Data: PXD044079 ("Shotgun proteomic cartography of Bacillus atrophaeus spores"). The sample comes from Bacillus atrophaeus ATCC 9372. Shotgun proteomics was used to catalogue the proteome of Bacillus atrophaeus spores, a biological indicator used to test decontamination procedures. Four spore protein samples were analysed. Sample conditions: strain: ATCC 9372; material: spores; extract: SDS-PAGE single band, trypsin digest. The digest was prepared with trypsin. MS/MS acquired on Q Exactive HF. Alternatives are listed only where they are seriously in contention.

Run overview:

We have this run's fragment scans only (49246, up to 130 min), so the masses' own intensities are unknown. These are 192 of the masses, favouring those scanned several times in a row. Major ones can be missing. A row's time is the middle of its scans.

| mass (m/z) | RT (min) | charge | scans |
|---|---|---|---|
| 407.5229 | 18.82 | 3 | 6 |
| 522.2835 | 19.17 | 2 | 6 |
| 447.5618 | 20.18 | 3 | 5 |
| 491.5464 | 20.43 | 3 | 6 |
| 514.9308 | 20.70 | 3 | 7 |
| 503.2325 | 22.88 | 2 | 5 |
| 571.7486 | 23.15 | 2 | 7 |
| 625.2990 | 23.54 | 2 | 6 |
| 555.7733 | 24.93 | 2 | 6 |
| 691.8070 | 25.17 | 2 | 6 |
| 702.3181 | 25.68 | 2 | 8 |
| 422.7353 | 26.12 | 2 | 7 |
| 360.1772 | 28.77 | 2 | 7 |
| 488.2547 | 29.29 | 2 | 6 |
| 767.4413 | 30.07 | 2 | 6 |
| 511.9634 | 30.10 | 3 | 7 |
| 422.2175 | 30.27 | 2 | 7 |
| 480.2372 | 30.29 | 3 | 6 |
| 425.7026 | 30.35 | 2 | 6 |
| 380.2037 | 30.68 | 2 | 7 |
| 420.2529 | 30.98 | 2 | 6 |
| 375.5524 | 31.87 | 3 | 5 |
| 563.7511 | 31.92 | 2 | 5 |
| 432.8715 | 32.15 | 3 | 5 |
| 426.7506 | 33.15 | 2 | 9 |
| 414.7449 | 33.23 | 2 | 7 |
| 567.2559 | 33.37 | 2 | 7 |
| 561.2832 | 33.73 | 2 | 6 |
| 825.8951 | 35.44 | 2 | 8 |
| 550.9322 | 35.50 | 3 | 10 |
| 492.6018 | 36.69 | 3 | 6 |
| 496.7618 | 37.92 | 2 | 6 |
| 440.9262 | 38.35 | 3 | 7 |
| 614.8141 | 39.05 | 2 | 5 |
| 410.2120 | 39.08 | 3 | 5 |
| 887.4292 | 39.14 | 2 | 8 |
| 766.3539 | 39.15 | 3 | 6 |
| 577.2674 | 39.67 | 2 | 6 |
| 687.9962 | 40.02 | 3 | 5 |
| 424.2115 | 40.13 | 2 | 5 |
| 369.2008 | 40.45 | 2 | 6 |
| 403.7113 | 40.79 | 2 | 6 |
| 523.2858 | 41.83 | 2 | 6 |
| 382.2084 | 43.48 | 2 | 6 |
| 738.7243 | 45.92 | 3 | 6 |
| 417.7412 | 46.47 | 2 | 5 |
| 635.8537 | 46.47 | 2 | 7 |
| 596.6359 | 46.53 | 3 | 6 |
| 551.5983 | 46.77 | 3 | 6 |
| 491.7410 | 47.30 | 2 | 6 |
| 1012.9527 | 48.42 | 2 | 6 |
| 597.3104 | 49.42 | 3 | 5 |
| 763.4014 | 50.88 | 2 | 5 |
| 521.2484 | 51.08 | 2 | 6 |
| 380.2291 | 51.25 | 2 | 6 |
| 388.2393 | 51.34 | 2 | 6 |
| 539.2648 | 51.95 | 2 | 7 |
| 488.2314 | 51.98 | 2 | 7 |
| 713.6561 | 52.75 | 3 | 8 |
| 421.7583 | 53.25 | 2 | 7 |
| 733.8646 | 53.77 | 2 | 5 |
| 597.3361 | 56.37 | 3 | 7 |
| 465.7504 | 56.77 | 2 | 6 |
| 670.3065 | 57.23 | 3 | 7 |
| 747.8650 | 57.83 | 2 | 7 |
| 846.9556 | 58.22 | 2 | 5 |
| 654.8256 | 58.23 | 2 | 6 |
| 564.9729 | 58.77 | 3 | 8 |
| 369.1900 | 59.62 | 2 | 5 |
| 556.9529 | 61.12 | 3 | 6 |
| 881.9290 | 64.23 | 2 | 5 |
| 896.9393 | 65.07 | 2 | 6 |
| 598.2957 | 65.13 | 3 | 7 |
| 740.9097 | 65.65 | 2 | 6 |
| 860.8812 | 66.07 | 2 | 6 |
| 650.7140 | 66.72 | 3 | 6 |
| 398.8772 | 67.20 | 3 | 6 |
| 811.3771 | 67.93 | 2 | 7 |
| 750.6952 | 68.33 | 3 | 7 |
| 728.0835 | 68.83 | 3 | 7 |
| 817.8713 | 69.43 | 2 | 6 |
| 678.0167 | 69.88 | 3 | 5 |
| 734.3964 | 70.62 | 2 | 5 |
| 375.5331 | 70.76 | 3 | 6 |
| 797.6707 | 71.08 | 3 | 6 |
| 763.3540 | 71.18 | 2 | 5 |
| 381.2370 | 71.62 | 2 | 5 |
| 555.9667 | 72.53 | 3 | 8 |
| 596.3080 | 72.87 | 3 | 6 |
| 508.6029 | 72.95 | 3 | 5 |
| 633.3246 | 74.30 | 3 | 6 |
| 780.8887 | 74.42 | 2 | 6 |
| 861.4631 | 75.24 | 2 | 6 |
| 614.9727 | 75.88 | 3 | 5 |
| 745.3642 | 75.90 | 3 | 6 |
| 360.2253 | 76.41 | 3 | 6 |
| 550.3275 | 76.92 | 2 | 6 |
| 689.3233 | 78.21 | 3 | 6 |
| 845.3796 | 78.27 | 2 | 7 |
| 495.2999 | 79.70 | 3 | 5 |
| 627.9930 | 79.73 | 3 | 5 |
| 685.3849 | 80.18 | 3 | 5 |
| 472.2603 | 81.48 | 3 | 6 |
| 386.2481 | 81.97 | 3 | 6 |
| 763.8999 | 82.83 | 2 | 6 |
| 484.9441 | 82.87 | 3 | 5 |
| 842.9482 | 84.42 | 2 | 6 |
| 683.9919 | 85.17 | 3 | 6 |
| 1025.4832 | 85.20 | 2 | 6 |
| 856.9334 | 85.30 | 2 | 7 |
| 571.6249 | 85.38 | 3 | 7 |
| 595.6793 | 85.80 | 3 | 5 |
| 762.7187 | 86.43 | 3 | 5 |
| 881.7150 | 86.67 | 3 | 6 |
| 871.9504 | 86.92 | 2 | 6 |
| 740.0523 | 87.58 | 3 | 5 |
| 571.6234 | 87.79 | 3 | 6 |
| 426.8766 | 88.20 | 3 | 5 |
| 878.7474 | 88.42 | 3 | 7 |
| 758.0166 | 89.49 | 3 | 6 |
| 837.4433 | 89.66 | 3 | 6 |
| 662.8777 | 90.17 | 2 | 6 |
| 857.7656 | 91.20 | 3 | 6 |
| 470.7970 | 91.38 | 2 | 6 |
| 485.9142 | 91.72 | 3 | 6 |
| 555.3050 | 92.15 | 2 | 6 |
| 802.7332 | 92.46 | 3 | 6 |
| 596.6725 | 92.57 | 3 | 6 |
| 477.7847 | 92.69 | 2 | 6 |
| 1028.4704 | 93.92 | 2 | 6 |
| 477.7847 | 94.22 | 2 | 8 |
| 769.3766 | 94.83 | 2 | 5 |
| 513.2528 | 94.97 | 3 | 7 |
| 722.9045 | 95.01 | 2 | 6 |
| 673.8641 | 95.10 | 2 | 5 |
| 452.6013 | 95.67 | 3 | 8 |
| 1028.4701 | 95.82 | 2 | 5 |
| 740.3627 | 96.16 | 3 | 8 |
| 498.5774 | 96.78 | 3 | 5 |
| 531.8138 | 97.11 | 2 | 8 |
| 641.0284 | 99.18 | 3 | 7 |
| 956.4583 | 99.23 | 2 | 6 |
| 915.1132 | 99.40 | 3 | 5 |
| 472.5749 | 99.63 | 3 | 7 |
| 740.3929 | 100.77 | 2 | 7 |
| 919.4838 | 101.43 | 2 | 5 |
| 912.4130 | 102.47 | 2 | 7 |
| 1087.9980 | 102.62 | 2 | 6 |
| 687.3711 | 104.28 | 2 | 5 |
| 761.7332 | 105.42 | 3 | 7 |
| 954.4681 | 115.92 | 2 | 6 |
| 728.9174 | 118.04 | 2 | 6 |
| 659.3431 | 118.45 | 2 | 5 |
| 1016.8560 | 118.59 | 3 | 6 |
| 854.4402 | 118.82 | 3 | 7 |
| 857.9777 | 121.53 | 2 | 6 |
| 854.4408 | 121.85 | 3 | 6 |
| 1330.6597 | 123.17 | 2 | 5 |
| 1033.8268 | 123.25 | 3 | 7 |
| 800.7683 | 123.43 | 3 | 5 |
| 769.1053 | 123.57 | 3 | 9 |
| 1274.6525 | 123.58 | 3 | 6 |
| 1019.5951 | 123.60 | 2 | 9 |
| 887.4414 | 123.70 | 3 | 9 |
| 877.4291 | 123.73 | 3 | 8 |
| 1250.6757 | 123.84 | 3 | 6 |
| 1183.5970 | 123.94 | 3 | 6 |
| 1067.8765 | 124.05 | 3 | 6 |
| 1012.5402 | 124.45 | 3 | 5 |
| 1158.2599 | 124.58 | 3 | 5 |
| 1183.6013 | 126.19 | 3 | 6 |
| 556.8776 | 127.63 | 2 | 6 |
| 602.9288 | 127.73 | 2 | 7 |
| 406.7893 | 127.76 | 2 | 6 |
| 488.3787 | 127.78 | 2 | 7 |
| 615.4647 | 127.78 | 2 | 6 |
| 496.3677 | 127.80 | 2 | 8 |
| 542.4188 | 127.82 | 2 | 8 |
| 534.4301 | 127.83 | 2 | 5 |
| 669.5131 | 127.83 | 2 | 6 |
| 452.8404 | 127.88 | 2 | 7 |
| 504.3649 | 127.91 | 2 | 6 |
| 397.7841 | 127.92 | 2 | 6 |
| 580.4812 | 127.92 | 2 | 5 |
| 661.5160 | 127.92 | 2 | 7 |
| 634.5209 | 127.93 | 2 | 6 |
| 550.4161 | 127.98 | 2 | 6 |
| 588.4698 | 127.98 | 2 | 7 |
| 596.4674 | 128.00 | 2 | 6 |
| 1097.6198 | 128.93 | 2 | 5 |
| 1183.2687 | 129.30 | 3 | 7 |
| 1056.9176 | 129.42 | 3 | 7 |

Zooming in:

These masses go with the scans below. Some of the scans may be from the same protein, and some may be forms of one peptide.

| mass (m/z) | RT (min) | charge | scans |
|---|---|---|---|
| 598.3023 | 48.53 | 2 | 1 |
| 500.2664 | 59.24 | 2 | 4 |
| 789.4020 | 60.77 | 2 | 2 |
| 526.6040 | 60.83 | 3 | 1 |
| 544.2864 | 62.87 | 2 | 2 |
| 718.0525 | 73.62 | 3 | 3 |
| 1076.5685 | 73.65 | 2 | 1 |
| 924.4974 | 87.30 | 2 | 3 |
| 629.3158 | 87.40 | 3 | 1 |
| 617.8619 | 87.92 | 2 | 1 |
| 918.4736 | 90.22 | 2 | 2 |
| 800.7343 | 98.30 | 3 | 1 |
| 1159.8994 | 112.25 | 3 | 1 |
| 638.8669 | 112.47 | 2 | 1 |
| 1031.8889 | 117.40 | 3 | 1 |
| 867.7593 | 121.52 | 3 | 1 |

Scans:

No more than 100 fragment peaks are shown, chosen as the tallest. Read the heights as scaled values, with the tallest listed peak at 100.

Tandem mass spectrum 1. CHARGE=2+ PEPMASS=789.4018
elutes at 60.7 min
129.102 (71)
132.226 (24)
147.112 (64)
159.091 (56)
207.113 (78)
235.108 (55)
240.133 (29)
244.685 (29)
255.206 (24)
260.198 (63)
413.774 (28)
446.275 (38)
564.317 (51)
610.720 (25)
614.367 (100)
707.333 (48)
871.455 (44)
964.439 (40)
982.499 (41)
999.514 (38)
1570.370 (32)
Candidates:
1. SFSEKQQEPAWLK, probability 99%
Fragment matches:
| m/z | ion |
|---|---|
| 614.367 | y5 |
| 207.113 | a2 |
| 129.102 | y1-H2O |
| 147.112 | y1 |
| 260.198 | y2 |
| 159.091 | Imm-W |
| 235.108 | b2 |
| 564.317 | y9^2+ |
| 707.333 | b6 |
| 871.455 | y7 |
| 982.499 | y8-NH3 |
| 964.439 | b8 |
| 446.275 | y3 |
| 999.514 | y8 |

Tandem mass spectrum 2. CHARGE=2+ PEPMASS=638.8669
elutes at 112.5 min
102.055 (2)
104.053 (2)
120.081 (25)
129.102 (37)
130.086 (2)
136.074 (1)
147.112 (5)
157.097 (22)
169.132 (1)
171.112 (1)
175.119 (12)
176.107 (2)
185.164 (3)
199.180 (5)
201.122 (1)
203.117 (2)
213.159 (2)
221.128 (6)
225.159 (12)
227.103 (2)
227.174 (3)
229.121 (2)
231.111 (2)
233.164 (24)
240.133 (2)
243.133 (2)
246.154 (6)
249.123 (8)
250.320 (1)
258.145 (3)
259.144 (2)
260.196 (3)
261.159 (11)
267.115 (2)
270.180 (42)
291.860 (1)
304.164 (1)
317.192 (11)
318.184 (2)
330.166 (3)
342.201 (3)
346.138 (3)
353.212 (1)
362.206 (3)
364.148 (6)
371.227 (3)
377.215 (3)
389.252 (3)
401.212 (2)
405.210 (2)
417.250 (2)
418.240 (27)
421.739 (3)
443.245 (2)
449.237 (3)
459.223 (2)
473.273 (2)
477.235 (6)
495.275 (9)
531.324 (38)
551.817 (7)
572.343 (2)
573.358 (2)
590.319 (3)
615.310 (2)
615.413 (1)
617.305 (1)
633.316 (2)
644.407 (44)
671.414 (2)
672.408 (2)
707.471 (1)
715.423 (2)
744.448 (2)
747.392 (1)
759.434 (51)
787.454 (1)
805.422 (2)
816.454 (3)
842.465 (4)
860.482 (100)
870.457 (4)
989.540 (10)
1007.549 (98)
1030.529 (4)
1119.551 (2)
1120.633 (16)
Candidates:
1. GVIFTDILTAAR, probability 99%
Fragment matches:
| m/z | ion |
|---|---|
| 860.482 | y8 |
| 1007.549 | y9 |
| 759.434 | y7 |
| 644.407 | y6 |
| 270.180 | b3 |
| 531.324 | y5 |
| 129.102 | a2 |
| 418.240 | y4 |
| 120.081 | Imm-F |
| 233.164 | int IF-CO |
| 157.097 | b2 |
| 1120.633 | y10 |
| 175.119 | y1 |
| 317.192 | y3 |
| 261.159 | int IF |
| 989.540 | y9-H2O |
| 495.275 | y9-H2O^2+ |
| 249.123 | int FT |
| 551.817 | y10-H2O^2+ |
| 364.148 | int FTD |
| 246.154 | y2 |
| 477.235 | int IFTD |
| 221.128 | int FT-CO |
| 199.180 | int IL-CO |
| 842.465 | y8-H2O |
| 346.138 | int FTD-H2O |
| 227.174 | int IL |
| 362.206 | int IFT |
| 342.201 | int DIL |
| 330.166 | int TDI |
| 421.739 | y8-H2O^2+ |
| 389.252 | a4 |
| 185.164 | int VI-CO |
| 443.245 | int TDIL |
| 615.310 | b6-H2O |
| 213.159 | int VI |
| 231.111 | int FT-H2O |
| 417.250 | b4 |
| 401.212 | y4-NH3 |

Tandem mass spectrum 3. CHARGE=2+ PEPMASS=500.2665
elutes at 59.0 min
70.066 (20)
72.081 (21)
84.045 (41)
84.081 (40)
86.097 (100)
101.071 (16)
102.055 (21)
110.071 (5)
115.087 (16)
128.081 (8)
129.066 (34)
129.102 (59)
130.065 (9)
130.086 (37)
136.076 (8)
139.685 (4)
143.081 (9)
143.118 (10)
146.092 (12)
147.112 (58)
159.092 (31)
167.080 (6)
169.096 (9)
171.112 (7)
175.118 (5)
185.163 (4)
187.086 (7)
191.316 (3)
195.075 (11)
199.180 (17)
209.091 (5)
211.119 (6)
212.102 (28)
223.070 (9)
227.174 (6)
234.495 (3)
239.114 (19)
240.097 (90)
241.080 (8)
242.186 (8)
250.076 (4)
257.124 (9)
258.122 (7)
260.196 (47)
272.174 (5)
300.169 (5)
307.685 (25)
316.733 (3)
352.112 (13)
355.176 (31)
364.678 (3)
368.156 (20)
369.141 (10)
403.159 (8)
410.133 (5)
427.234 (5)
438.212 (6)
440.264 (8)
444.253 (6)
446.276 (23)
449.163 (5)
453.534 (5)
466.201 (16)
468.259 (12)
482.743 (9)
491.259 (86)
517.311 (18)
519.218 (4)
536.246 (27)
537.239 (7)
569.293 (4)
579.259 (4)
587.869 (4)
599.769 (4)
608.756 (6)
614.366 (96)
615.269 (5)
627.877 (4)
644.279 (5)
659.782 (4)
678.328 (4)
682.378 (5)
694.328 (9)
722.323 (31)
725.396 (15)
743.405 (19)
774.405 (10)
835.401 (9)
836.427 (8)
Compared with scan 1, the neutral mass is about 578.27 Da lighter. The peaks in common include scan 1's y1, y2, y3 and y5.
Candidates:
1. QQEPAWLK, probability 99%
Fragment matches:
| m/z | ion |
|---|---|
| 86.097 | Imm-L/I |
| 614.366 | y5 |
| 240.097 | b2-NH3 |
| 491.259 | p-H2O^2+ |
| 129.102 | y1-H2O |
| 147.112 | y1 |
| 260.196 | y2 |
| 84.045 | Imm-E-H2O |
| 84.081 | Imm-K-NH3 |
| 130.086 | y1-NH3 |
| 159.092 | Imm-W |
| 722.323 | b6-H2O |
| 355.176 | int PAW |
| 536.246 | b5-H2O |
| 307.685 | y5^2+ |
| 446.276 | y3 |
| 102.055 | Imm-E |
| 70.066 | Imm-P |
| 368.156 | b3-H2O |
| 239.114 | b2-H2O |
| 743.405 | y6 |
| 517.311 | y4 |
| 101.071 | a1 |
| 725.396 | y6-H2O |
| 468.259 | int PAWL |
| 369.141 | b3-NH3 |
| 257.124 | b2 |
| 835.401 | b7-H2O |
| 169.096 | int PA |
| 242.186 | y2-H2O |
| 258.122 | int AW |
| 427.234 | y7-H2O^2+ |
| 300.169 | int WL |
| 272.174 | int WL-CO |

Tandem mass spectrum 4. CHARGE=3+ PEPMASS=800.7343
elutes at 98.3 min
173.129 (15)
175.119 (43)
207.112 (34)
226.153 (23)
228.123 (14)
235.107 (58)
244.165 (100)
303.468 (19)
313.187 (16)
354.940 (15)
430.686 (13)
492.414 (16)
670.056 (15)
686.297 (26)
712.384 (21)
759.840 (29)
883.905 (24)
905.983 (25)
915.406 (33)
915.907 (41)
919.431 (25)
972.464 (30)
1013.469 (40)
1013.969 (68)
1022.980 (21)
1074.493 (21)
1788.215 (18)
Candidates:
1. TREDGTAELTHC[Carbamidomethyl]FPVDITIPK, probability 90%
Fragment matches:
| m/z | ion |
|---|---|
| 244.165 | y2 |
| 1013.969 | b18-NH3^2+ |
| 915.907 | b16^2+ 13C |
| 1013.469 | b18-H2O^2+ |
| 915.406 | b16^2+ |
| 759.840 | b13^2+ |
| 686.297 | b12^2+ |
| 226.153 | y2-H2O |
| 1074.493 | b10 |
| 430.686 | b8^2+ |

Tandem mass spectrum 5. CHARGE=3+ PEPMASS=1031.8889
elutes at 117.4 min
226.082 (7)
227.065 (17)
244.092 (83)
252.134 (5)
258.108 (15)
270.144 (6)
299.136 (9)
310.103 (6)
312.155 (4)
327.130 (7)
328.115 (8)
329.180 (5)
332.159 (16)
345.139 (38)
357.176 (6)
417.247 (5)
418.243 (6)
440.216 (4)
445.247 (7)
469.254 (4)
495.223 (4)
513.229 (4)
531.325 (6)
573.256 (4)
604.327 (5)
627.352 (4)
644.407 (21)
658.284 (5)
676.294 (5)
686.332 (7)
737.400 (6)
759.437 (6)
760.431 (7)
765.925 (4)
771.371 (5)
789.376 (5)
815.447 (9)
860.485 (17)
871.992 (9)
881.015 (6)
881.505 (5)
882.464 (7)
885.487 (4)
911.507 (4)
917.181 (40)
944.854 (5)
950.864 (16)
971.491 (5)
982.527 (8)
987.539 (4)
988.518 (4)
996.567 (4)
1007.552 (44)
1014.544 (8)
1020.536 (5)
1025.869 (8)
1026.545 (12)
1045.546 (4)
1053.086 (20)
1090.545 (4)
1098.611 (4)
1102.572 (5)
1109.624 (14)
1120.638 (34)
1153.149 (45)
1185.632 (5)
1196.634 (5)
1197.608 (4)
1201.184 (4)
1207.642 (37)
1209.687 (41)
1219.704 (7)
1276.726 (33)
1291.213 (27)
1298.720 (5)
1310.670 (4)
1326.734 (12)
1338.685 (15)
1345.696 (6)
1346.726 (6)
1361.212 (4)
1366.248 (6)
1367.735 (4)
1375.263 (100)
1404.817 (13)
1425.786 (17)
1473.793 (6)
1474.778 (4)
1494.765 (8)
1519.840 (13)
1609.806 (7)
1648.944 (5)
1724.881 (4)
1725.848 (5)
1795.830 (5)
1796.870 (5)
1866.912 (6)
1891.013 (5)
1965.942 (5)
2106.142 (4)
Relative to scan 2, the neutral mass is about 1816.93 Da heavier. Shared peaks include scan 2's y4, y5, y6, y7, y8, y9 and y10.
Candidates:
1. DQTPAYLSLSQELKDKGVIFTDILTAAR, probability 99%
Fragment matches:
| m/z | ion |
|---|---|
| 1375.263 | y25^2+ |
| 244.092 | b2 |
| 1153.149 | y21^2+ |
| 1007.552 | y9 |
| 1209.687 | y22^2+ |
| 917.181 | y25^3+ |
| 345.139 | b3 |
| 1120.638 | y10 |
| 1276.726 | y12 |
| 1291.213 | y23^2+ |
| 644.407 | y6 |
| 1053.086 | y19^2+ |
| 1425.786 | y26^2+ |
| 227.065 | b2-NH3 |
| 860.485 | y8 |
| 332.159 | int PAY |
| 950.864 | y26^3+ |
| 258.108 | int QE |
| 1109.624 | y20^2+ |
| 1404.817 | y13 |
| 1519.840 | y14 |
| 1326.734 | y24^2+ |
| 328.115 | b3-NH3 |
| 1025.869 | p-H2O^3+ |
| 1219.704 | y11 |
| 760.431 | y14^2+ |
| 445.247 | int PAYL |
| 226.082 | b2-H2O |
| 327.130 | b3-H2O |
| 531.325 | y5 |
| 270.144 | int TPA |
| 1366.248 | y25-H2O^2+ |
| 759.437 | y7 |
| 418.243 | y4 |
| 881.015 | y16^2+ |
| 771.371 | b7-H2O |
| 252.134 | int TPA-H2O |
| 676.294 | b6 |
| 658.284 | b6-H2O |
| 789.376 | b7 |
| 329.180 | int LSQ |
| 971.491 | b9-H2O |
| 417.247 | int GVIF |
| 495.223 | b5-H2O |
| 513.229 | b5 |
| 1201.184 | y22-NH3^2+ |

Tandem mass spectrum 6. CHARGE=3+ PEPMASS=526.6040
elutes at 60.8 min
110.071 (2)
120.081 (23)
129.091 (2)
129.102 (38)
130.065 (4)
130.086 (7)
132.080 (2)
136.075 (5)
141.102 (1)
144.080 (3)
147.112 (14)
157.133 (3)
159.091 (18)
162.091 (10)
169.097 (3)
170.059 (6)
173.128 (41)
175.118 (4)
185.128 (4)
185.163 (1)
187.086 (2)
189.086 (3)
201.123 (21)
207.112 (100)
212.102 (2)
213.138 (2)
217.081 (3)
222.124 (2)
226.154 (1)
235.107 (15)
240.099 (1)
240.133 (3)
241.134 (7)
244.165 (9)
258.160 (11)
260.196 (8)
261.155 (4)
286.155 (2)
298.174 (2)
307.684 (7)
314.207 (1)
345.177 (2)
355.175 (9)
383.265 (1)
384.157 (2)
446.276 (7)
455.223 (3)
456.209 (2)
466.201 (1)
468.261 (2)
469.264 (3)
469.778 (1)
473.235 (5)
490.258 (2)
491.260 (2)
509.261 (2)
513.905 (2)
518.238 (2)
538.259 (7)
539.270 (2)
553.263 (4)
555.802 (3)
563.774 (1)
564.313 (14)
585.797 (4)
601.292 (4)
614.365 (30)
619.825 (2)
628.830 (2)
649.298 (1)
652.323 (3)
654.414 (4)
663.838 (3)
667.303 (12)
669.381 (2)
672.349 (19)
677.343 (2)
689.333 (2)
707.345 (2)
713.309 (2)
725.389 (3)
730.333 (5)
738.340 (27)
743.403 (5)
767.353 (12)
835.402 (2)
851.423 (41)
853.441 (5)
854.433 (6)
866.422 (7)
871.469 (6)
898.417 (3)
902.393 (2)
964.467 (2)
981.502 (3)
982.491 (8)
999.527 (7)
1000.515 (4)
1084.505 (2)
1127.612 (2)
Same neutral mass as scan 1, in a different charge state and at about the same time. Recurring here: that scan's b6, y1, y2, y3, y5, y7, y8 and y9^2+.
Candidates:
1. SFSEKQQEPAWLK, probability 99%
Fragment matches:
| m/z | ion |
|---|---|
| 207.112 | a2 |
| 129.102 | y1-H2O |
| 614.365 | y5 |
| 120.081 | Imm-F |
| 672.349 | y11^2+ |
| 159.091 | Imm-W |
| 235.107 | b2 |
| 564.313 | y9^2+ |
| 147.112 | y1 |
| 355.175 | int PAW |
| 982.491 | y8-NH3 |
| 260.196 | y2 |
| 999.527 | y8 |
| 307.684 | y5^2+ |
| 130.086 | y1-NH3 |
| 446.276 | y3 |
| 871.469 | y7 |
| 854.433 | y7-NH3 |
| 853.441 | y7-H2O |
| 743.403 | y6 |
| 473.235 | int SEKQ |
| 555.802 | y9-NH3^2+ |
| 189.086 | int SE-CO |
| 169.097 | int PA |
| 663.838 | y11-NH3^2+ |
| 981.502 | y8-H2O |
| 217.081 | int SE |
| 725.389 | y6-H2O |
| 619.825 | y10-H2O^2+ |
| 1127.612 | y9 |
| 491.260 | y8-H2O^2+ |
| 689.333 | b6-H2O |
| 707.345 | b6 |
| 468.261 | int PAWL |
| 835.402 | b7 |
| 345.177 | int SEK |
| 628.830 | y10^2+ |
| 141.102 | int PA-CO |

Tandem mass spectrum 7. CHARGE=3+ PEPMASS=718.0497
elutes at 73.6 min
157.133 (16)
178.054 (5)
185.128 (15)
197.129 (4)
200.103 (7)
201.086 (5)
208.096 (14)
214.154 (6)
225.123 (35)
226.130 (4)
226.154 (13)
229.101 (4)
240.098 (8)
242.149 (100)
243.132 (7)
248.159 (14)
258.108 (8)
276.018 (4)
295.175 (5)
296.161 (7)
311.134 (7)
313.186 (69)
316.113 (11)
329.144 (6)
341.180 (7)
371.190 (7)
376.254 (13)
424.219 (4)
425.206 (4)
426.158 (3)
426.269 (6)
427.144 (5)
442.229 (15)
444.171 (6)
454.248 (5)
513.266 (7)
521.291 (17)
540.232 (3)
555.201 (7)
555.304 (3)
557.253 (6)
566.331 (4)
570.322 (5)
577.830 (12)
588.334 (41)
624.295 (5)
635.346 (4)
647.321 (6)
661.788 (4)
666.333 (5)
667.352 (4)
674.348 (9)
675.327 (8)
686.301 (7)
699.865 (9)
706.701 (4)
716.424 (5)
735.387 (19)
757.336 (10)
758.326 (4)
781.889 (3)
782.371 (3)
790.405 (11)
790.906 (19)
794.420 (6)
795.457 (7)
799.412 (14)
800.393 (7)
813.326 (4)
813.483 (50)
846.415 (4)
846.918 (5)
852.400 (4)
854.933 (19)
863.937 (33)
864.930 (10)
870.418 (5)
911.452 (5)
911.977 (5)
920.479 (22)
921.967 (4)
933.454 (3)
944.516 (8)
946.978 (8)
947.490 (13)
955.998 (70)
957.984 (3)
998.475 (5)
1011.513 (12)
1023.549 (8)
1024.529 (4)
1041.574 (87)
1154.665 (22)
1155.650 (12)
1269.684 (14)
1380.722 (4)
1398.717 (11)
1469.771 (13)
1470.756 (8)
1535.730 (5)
Candidates:
1. LQALEQAEDLPMPKPDKTK, probability 99%
Fragment matches:
| m/z | ion |
|---|---|
| 242.149 | b2 |
| 1041.574 | y9 |
| 955.998 | y17^2+ |
| 313.186 | b3 |
| 813.483 | y7 |
| 588.334 | y5 |
| 225.123 | b2-NH3 |
| 863.937 | y15^2+ |
| 1154.665 | y10 |
| 920.479 | y16^2+ |
| 790.906 | y14-NH3^2+ |
| 735.387 | y13^2+ |
| 854.933 | y15-H2O^2+ |
| 521.291 | y9^2+ |
| 157.133 | int AL-CO |
| 442.229 | int QALE |
| 185.128 | int AL |
| 1269.684 | y11 |
| 799.412 | y14^2+ |
| 248.159 | y2 |
| 1469.771 | y13 |
| 947.490 | y17-NH3^2+ |
| 226.154 | int PK |
| 376.254 | y3 |
| 577.830 | y10^2+ |
| 1011.513 | y18-NH3^2+ |
| 316.113 | int AED |
| 790.405 | y14-H2O^2+ |
| 1398.717 | y12 |
| 699.865 | y12^2+ |
| 258.108 | int EQ |
| 240.098 | int EQ-H2O |
| 1023.549 | y9-H2O |
| 944.516 | y8 |
| 946.978 | y17-H2O^2+ |
| 311.134 | int EQA-H2O |
| 200.103 | int QA |
| 296.161 | b3-NH3 |
| 341.180 | int KPD |
| 243.132 | int LE |
| 795.457 | y7-H2O |
| 371.190 | int LEQ |
| 214.154 | a2 |
| 426.269 | b4 |
| 444.171 | int QAED |
| 329.144 | int EQA |
| 201.086 | int AE |
| 998.475 | b9 |
| 570.322 | y5-H2O |
| 911.977 | y16-NH3^2+ |
| 454.248 | int PMPK |
| 666.333 | b6-NH3 |
| 295.175 | b3-H2O |
| 716.424 | y6 |
| 1380.722 | y12-H2O |
| 229.101 | int PM |
| 635.346 | y11^2+ |
| 566.331 | int PKPDK |
| 555.304 | b5 |

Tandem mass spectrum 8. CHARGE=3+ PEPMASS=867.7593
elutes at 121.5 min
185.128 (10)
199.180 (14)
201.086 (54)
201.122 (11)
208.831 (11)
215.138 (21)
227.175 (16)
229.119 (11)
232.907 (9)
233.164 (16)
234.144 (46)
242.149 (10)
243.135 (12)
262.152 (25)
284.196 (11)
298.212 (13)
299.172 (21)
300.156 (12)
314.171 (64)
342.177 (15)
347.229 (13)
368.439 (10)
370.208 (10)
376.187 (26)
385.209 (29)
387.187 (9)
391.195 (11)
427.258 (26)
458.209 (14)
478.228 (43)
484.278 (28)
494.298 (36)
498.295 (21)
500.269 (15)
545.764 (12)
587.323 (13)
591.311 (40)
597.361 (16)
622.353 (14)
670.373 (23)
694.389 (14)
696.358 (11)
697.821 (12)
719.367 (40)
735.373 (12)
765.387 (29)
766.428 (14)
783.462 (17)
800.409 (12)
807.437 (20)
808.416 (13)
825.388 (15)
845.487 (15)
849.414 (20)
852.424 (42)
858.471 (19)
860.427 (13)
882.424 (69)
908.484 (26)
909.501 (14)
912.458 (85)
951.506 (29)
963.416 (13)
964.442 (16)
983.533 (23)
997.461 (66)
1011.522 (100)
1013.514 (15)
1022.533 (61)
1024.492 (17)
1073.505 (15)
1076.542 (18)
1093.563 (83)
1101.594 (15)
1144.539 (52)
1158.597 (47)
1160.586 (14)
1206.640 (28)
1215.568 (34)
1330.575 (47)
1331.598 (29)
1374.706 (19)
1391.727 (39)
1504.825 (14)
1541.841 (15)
Candidates:
1. VSHLNDVFVFIDAFDYQLSESR, probability 99%
Fragment matches:
| m/z | ion |
|---|---|
| 1011.522 | b9 |
| 912.458 | b8 |
| 882.424 | y7 |
| 997.461 | y8 |
| 1144.539 | y9 |
| 1330.575 | y11 |
| 1158.597 | b10 |
| 478.228 | y4 |
| 719.367 | y6 |
| 591.311 | y5 |
| 1215.568 | y10 |
| 765.387 | b7 |
| 376.187 | int FID |
| 262.152 | y2 |
| 983.533 | a9 |
| 860.427 | b15^2+ |
| 300.156 | int IDA |
| 391.195 | y3 |

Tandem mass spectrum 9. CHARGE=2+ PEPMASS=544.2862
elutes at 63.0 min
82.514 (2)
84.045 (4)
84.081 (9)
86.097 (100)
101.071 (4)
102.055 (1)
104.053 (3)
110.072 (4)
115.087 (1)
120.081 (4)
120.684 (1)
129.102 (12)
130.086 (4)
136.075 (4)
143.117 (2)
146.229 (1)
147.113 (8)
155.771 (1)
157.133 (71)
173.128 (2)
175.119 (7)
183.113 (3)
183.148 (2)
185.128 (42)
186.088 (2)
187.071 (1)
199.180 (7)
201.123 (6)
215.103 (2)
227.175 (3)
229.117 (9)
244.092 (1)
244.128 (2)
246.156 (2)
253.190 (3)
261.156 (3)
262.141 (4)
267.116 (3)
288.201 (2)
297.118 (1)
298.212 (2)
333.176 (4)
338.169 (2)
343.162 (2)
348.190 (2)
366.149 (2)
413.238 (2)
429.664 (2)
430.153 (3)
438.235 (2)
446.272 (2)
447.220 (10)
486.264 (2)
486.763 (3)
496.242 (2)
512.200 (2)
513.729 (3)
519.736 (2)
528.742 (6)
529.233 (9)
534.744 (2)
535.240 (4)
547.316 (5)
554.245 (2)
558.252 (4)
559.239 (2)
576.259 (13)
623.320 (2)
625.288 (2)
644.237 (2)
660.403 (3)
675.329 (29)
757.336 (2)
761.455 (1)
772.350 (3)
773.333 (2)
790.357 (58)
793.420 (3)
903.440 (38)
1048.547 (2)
Candidates:
1. ALIDVENADK, probability 99%
Fragment matches:
| m/z | ion |
|---|---|
| 86.097 | Imm-L/I |
| 157.133 | a2 |
| 790.357 | y7 |
| 185.128 | b2 |
| 903.440 | y8 |
| 675.329 | y6 |
| 576.259 | y5 |
| 129.102 | y1-H2O |
| 447.220 | y4 |
| 229.117 | int ID |
| 84.081 | Imm-K-NH3 |
| 147.113 | y1 |
| 199.180 | int LI-CO |
| 201.123 | int ID-CO |
| 84.045 | Imm-E-H2O |
| 130.086 | y1-NH3 |
| 262.141 | y2 |
| 558.252 | y5-H2O |
| 333.176 | y3 |
| 772.350 | y7-H2O |
| 227.175 | int LI |
| 430.153 | int ENAD |
| 773.333 | y7-NH3 |
| 186.088 | int NA |
| 413.238 | b4 |
| 559.239 | y5-NH3 |
| 244.128 | y2-H2O |
| 343.162 | int VEN |
| 298.212 | b3 |
| 338.169 | y6^2+ |
| 215.103 | int DV |
| 187.071 | int AD |
| 102.055 | Imm-E |
| 244.092 | int EN |

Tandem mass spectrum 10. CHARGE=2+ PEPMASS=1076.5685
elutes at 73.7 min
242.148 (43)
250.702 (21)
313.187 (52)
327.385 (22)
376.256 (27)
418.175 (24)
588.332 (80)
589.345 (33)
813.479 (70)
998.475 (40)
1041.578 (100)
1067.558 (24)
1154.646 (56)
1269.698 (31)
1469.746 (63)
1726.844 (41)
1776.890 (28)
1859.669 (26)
The same neutral mass as scan 7, in a different charge state and at about the same time. The peaks in common include that scan's b9, y3, y5, y7, y9, y10, y11 and y13.
Candidates:
1. LQALEQAEDLPMPKPDKTK, probability 99%
Fragment matches:
| m/z | ion |
|---|---|
| 1041.578 | y9 |
| 588.332 | y5 |
| 813.479 | y7 |
| 1469.746 | y13 |
| 1154.646 | y10 |
| 313.187 | b3 |
| 242.148 | b2 |
| 1726.844 | y15 |
| 998.475 | b9 |
| 1269.698 | y11 |
| 1776.890 | b16 |
| 376.256 | y3 |
| 1067.558 | p-H2O^2+ |

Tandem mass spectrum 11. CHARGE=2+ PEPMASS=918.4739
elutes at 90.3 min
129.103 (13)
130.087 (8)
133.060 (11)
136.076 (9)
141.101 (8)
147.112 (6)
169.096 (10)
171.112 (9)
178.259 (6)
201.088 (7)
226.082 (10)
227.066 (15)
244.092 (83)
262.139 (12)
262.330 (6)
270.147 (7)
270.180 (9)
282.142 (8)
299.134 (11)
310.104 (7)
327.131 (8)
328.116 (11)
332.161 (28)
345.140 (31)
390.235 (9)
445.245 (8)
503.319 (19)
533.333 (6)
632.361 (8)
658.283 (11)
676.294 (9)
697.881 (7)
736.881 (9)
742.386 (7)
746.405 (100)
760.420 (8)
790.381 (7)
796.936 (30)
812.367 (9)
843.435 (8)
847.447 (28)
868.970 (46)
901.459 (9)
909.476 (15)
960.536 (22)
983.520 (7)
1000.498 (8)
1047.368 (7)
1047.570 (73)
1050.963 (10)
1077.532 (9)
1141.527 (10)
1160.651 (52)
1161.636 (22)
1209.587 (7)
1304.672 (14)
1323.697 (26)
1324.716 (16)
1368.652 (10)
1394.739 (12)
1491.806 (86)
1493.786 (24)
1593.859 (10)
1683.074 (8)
Compared with scan 5, the neutral mass is about 1257.71 Da lighter. Shared peaks include scan 5's b2, b3 and b6. Shifted by that mass, divided by the ion's charge: that scan's y24^2+ to 697.881 (y12^2+ here), y25^2+ to 746.405 (y13^2+ here), y26^2+ to 796.936 (y14^2+ here).
Candidates:
1. DQTPAYLSLSQELKDK, probability 99%
Fragment matches:
| m/z | ion |
|---|---|
| 746.405 | y13^2+ |
| 1491.806 | y13 |
| 244.092 | b2 |
| 1047.570 | y9 |
| 1160.651 | y10 |
| 345.140 | b3 |
| 796.936 | y14^2+ |
| 332.161 | int PAY |
| 847.447 | y7 |
| 960.536 | y8 |
| 503.319 | y4 |
| 909.476 | p-H2O^2+ |
| 227.066 | b2-NH3 |
| 129.103 | y1-H2O |
| 1394.739 | y12 |
| 262.139 | y2 |
| 328.116 | b3-NH3 |
| 658.283 | b6-H2O |
| 169.096 | int PA |
| 226.082 | b2-H2O |
| 390.235 | y3 |
| 136.076 | Imm-Y |
| 676.294 | b6 |
| 632.361 | y5 |
| 130.087 | y1-NH3 |
| 141.101 | int PA-CO |
| 327.131 | b3-H2O |
| 760.420 | y6 |
| 445.245 | int PAYL |
| 697.881 | y12^2+ |
| 270.147 | int TPA |
| 147.112 | y1 |

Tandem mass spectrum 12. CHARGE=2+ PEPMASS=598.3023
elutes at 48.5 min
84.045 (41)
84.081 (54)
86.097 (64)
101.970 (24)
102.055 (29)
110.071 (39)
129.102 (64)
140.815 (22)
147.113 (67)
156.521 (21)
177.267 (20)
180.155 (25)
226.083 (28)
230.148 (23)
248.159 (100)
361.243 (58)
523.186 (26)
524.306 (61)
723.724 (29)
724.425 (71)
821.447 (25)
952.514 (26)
Candidates:
1. ENNNSLYLTK, probability 99%
Fragment matches:
| m/z | ion |
|---|---|
| 248.159 | y2 |
| 724.425 | y6 |
| 147.113 | y1 |
| 129.102 | y1-H2O |
| 86.097 | Imm-L/I |
| 524.306 | y4 |
| 361.243 | y3 |
| 84.081 | Imm-K-NH3 |
| 84.045 | Imm-E-H2O |
| 102.055 | a1 |
| 226.083 | b2-H2O |
| 952.514 | y8 |
| 821.447 | y7-NH3 |
| 230.148 | y2-H2O |

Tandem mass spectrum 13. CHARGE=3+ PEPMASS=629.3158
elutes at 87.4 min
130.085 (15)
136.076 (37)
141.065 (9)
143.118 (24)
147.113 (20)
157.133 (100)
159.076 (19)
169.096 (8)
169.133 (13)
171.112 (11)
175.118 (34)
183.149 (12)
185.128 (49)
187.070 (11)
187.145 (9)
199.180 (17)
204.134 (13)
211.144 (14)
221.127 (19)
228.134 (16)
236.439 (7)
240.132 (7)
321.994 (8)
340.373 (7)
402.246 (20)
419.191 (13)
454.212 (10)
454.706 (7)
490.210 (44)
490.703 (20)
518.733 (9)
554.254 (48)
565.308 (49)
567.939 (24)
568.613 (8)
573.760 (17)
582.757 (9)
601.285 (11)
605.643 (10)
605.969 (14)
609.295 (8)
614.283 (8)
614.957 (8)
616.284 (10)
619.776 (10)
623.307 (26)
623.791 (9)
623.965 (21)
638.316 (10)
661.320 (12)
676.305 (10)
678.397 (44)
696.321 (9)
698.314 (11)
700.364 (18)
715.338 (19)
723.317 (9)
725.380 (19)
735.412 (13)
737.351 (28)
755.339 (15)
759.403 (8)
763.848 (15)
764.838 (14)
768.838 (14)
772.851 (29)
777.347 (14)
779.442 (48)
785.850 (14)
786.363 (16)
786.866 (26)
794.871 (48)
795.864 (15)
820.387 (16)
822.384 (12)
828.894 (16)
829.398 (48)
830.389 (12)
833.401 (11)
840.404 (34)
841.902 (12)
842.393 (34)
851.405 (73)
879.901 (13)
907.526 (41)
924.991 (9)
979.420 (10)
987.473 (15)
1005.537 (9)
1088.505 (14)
Candidates:
1. ALIDVENADKTLYVQR and a calcium ion in place of two protons (+37.947 Da), position not fixed by the fragments, probability 90%
Fragment matches:
| m/z | ion |
|---|---|
| 157.133 | a2 |
| 851.405 | y14^2+ |
| 565.308 | y4 |
| 185.128 | b2 |
| 554.254 | b10^2+ |
| 794.871 | y13^2+ |
| 779.442 | y6 |
| 678.397 | y5 |
| 907.526 | y7 |
| 136.076 | Imm-Y |
| 842.393 | y14-H2O^2+ |
| 175.118 | y1 |
| 737.351 | y12^2+ |
| 623.307 | y10^2+ |
| 786.866 | y13-NH3^2+ 13C |
| 567.939 | y14^3+ |
| 402.246 | y3 |
| 228.134 | int VQ |
| 786.363 | y13-NH3^2+ |
| 785.850 | y13-H2O^2+ |
| 661.320 | b12^2+ |
| 979.420 | b9 |
| 614.283 | y10-H2O^2+ |

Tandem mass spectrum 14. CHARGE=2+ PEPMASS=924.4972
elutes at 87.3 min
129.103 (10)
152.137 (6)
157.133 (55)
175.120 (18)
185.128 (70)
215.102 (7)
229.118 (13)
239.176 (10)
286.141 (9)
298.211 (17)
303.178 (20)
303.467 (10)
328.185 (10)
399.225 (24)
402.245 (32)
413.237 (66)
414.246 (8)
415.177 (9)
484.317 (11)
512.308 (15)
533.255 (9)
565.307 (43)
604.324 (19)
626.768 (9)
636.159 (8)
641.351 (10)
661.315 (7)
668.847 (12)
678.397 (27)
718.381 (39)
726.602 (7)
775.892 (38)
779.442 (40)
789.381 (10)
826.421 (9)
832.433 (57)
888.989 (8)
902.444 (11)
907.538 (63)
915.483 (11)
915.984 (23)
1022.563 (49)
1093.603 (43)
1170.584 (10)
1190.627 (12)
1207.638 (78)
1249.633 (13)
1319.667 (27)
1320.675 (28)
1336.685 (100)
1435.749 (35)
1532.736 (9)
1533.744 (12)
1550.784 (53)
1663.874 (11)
Relative to scan 13, the neutral mass is about 37.95 Da lighter. Recurring here: scan 13's b2, y1, y3, y4, y5, y6 and y7. Moved by the same mass, divided by the ion's charge: that scan's y10^2+ to 604.324, y12^2+ to 718.381, y13^2+ to 775.892, y14^2+ to 832.433.
Candidates:
1. ALIDVENADKTLYVQR, probability 99%
Fragment matches:
| m/z | ion |
|---|---|
| 1336.685 | y11 |
| 1207.638 | y10 |
| 185.128 | b2 |
| 413.237 | b4 |
| 907.538 | y7 |
| 832.433 | y14^2+ |
| 157.133 | a2 |
| 1550.784 | y13 |
| 1022.563 | y8 |
| 565.307 | y4 |
| 1093.603 | y9 |
| 779.442 | y6 |
| 718.381 | y12^2+ |
| 775.892 | y13^2+ |
| 1435.749 | y12 |
| 402.245 | y3 |
| 1320.675 | y11-NH3 13C |
| 1319.667 | y11-NH3 |
| 678.397 | y5 |
| 915.984 | p-NH3^2+ |
| 303.178 | y2 |
| 604.324 | y10^2+ |
| 175.120 | y1 |
| 298.211 | b3 |
| 512.308 | b5 |
| 229.118 | int ID |
| 1533.744 | y13-NH3 |
| 1190.627 | y10-NH3 |
| 668.847 | y11^2+ |
| 915.483 | p-H2O^2+ |
| 484.317 | a5 |
| 1663.874 | y14 |
| 1170.584 | b11 |
| 328.185 | int IDV |
| 641.351 | b6 |
| 826.421 | b8 |
| 888.989 | y15^2+ |
| 215.102 | int DV |

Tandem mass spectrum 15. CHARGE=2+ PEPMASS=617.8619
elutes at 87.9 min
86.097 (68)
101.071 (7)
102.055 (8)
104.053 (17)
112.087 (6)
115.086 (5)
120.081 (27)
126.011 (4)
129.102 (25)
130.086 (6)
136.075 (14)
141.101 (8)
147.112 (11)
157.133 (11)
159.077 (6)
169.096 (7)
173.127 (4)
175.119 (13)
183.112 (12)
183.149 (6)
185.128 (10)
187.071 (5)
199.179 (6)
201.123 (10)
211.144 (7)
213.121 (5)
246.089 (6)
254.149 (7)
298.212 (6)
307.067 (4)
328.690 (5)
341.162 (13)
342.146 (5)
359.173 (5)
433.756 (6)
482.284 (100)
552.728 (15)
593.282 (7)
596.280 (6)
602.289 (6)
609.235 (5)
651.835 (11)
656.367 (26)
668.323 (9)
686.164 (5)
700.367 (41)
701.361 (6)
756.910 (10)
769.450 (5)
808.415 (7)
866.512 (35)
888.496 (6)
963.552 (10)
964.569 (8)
Candidates:
1. ISAPPLPEAALR, probability 99%
Fragment matches:
| m/z | ion |
|---|---|
| 482.284 | y9^2+ |
| 86.097 | Imm-L/I |
| 866.512 | y8 |
| 656.367 | y6 |
| 175.119 | y1 |
| 183.112 | b2-H2O |
| 157.133 | int AL-CO |
| 201.123 | b2 |
| 963.552 | y9 |
| 185.128 | int AL |
| 141.101 | int AP-CO |
| 102.055 | Imm-E |
| 211.144 | int PL |
| 254.149 | b3-H2O |
| 169.096 | int AP |
| 433.756 | y8^2+ |
| 183.149 | int PL-CO |
| 112.087 | Imm-R-NH3 |
| 159.077 | int SA |
| 769.450 | y7 |
| 328.690 | y6^2+ |
| 173.127 | a2 |

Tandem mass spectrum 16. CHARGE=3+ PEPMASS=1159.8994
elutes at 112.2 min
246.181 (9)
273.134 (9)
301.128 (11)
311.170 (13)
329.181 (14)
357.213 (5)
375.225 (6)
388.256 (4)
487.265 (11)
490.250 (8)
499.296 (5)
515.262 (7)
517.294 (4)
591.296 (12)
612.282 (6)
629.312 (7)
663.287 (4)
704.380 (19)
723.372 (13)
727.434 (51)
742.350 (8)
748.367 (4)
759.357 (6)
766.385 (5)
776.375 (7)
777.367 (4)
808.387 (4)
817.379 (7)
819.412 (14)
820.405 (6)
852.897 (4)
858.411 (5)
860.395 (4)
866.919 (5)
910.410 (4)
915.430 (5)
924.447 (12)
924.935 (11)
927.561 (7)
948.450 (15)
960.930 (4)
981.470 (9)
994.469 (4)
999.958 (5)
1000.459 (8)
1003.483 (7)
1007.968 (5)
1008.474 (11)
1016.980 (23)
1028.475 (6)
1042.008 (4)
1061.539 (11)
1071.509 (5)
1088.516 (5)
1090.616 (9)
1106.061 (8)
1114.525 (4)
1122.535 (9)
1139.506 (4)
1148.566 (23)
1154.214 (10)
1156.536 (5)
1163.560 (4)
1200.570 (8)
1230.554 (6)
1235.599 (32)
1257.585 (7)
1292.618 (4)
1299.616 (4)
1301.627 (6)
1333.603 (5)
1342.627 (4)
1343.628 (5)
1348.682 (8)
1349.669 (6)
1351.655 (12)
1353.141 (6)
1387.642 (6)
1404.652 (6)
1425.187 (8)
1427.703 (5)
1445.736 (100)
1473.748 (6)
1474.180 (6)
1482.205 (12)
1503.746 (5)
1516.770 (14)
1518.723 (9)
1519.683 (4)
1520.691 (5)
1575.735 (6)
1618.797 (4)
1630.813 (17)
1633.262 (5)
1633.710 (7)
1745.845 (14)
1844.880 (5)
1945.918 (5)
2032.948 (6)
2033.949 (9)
Candidates:
1. ITNWNFTQFDKHTVDNAPLSSLEDLTDEVK, probability 99%
Fragment matches:
| m/z | ion |
|---|---|
| 1445.736 | y13 |
| 1235.599 | y11 |
| 1148.566 | y10 |
| 1016.980 | b17^2+ |
| 704.380 | y6 |
| 1630.813 | y15 |
| 948.450 | y8 |
| 1516.770 | y14 |
| 329.181 | b3 |
| 819.412 | y7 |
| 1745.845 | y16 |
| 311.170 | b3-H2O |
| 723.372 | y13^2+ |
| 1482.205 | y26^2+ |
| 924.447 | b15^2+ |
| 1351.655 | y24^2+ |
| 591.296 | y5 |
| 487.265 | a4 |
| 1061.539 | y9 |
| 1008.474 | b17-NH3^2+ |
| 301.128 | int NW |
| 1154.214 | p-NH3^3+ |
| 246.181 | y2 |
| 2033.949 | b17 13C |
| 981.470 | b16^2+ |
| 273.134 | int NW-CO |
| 490.250 | y4 |
| 1348.682 | y12 |
| 1425.187 | y25^2+ |
| 1200.570 | b21-NH3^2+ |
| 1106.061 | y20^2+ |
| 817.379 | b13^2+ |
| 629.312 | b5 |
| 776.375 | b6 |
| 515.262 | b4 |
| 612.282 | b5-NH3 |
| 2032.948 | b17 |
| 1387.642 | b24^2+ |
| 375.225 | y3 |
| 759.357 | b6-NH3 |
| 357.213 | y3-H2O |
| 1427.703 | y13-H2O |
| 1844.880 | y17 |
| 1088.516 | y28^3+ |
| 866.919 | b14^2+ |
| 1007.968 | b17-H2O^2+ |
| 858.411 | b14-NH3^2+ |
| 915.430 | b15-H2O^2+ |
| 860.395 | b7-NH3 |
| 1042.008 | y19^2+ |
| 1292.618 | y23-NH3^2+ |
| 808.387 | b13-H2O^2+ |
| 1163.560 | y21^2+ |
Probably co-isolated: AVIEC[Carbamidomethyl]EDADNLYSIPLELQK (2+, m/z 1160.58): y3 388.256, y4 517.294, y6 727.434, y9 1090.616

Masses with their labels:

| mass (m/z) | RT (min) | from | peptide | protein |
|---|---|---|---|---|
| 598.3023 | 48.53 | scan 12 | ENNNSLYLTK | Morphogenetic spore protein (Stage VI sporulation) (A0ABN3ZAX3) |
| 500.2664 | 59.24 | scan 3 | QQEPAWLK | FeS assembly protein SufD (A0ABM5M137) |
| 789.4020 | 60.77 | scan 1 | SFSEKQQEPAWLK | FeS assembly protein SufD (A0ABM5M137) |
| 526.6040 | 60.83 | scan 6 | SFSEKQQEPAWLK | FeS assembly protein SufD (A0ABM5M137) |
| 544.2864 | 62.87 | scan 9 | ALIDVENADK | FeS assembly protein SufD (A0ABM5M137) |
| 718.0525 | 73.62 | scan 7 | LQALEQAEDLPMPKPDKTK | FeS assembly protein SufD (A0ABM5M137) |
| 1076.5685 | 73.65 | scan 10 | LQALEQAEDLPMPKPDKTK | FeS assembly protein SufD (A0ABM5M137) |
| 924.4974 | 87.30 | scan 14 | ALIDVENADKTLYVQR | FeS assembly protein SufD (A0ABM5M137) |
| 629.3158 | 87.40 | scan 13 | ALIDVENADKTLYVQR and a calcium ion in place of two protons (+37.947 Da), position not fixed by the fragments | FeS assembly protein SufD (A0ABM5M137) |
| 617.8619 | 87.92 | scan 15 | ISAPPLPEAALR | Morphogenetic spore protein (Stage VI sporulation) (A0ABN3ZAX3) |
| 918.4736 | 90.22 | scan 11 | DQTPAYLSLSQELKDK | FeS assembly protein SufD (A0ABM5M137) |
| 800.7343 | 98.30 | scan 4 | TREDGTAELTHC[Carbamidomethyl]FPVDITIPK | Morphogenetic spore protein (Stage VI sporulation) (A0ABN3ZAX3) |
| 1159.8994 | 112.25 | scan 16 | ITNWNFTQFDKHTVDNAPLSSLEDLTDEVK | FeS assembly protein SufD (A0ABM5M137) |
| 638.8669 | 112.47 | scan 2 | GVIFTDILTAAR | FeS assembly protein SufD (A0ABM5M137) |
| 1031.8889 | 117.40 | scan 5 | DQTPAYLSLSQELKDKGVIFTDILTAAR | FeS assembly protein SufD (A0ABM5M137) |
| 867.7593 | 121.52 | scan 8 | VSHLNDVFVFIDAFDYQLSESR | Morphogenetic spore protein (Stage VI sporulation) (A0ABN3ZAX3) |

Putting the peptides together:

- Scans 1, 2, 3, 5, 6, 7, 9, 10, 11, 13, 14 and 16: 9 peptides of FeS assembly protein SufD (BATR1942_14265, A0ABM5M137). These scans cover residues 16-28 and 32-124 of its 437 residues.
- Scans 4, 8, 12 and 15: 4 peptides of Morphogenetic spore protein (Stage VI sporulation) (BATR1942_11825, A0ABN3ZAX3). These scans cover residues 79-99, 102-123, 604-615 and 787-796 of its 861 residues.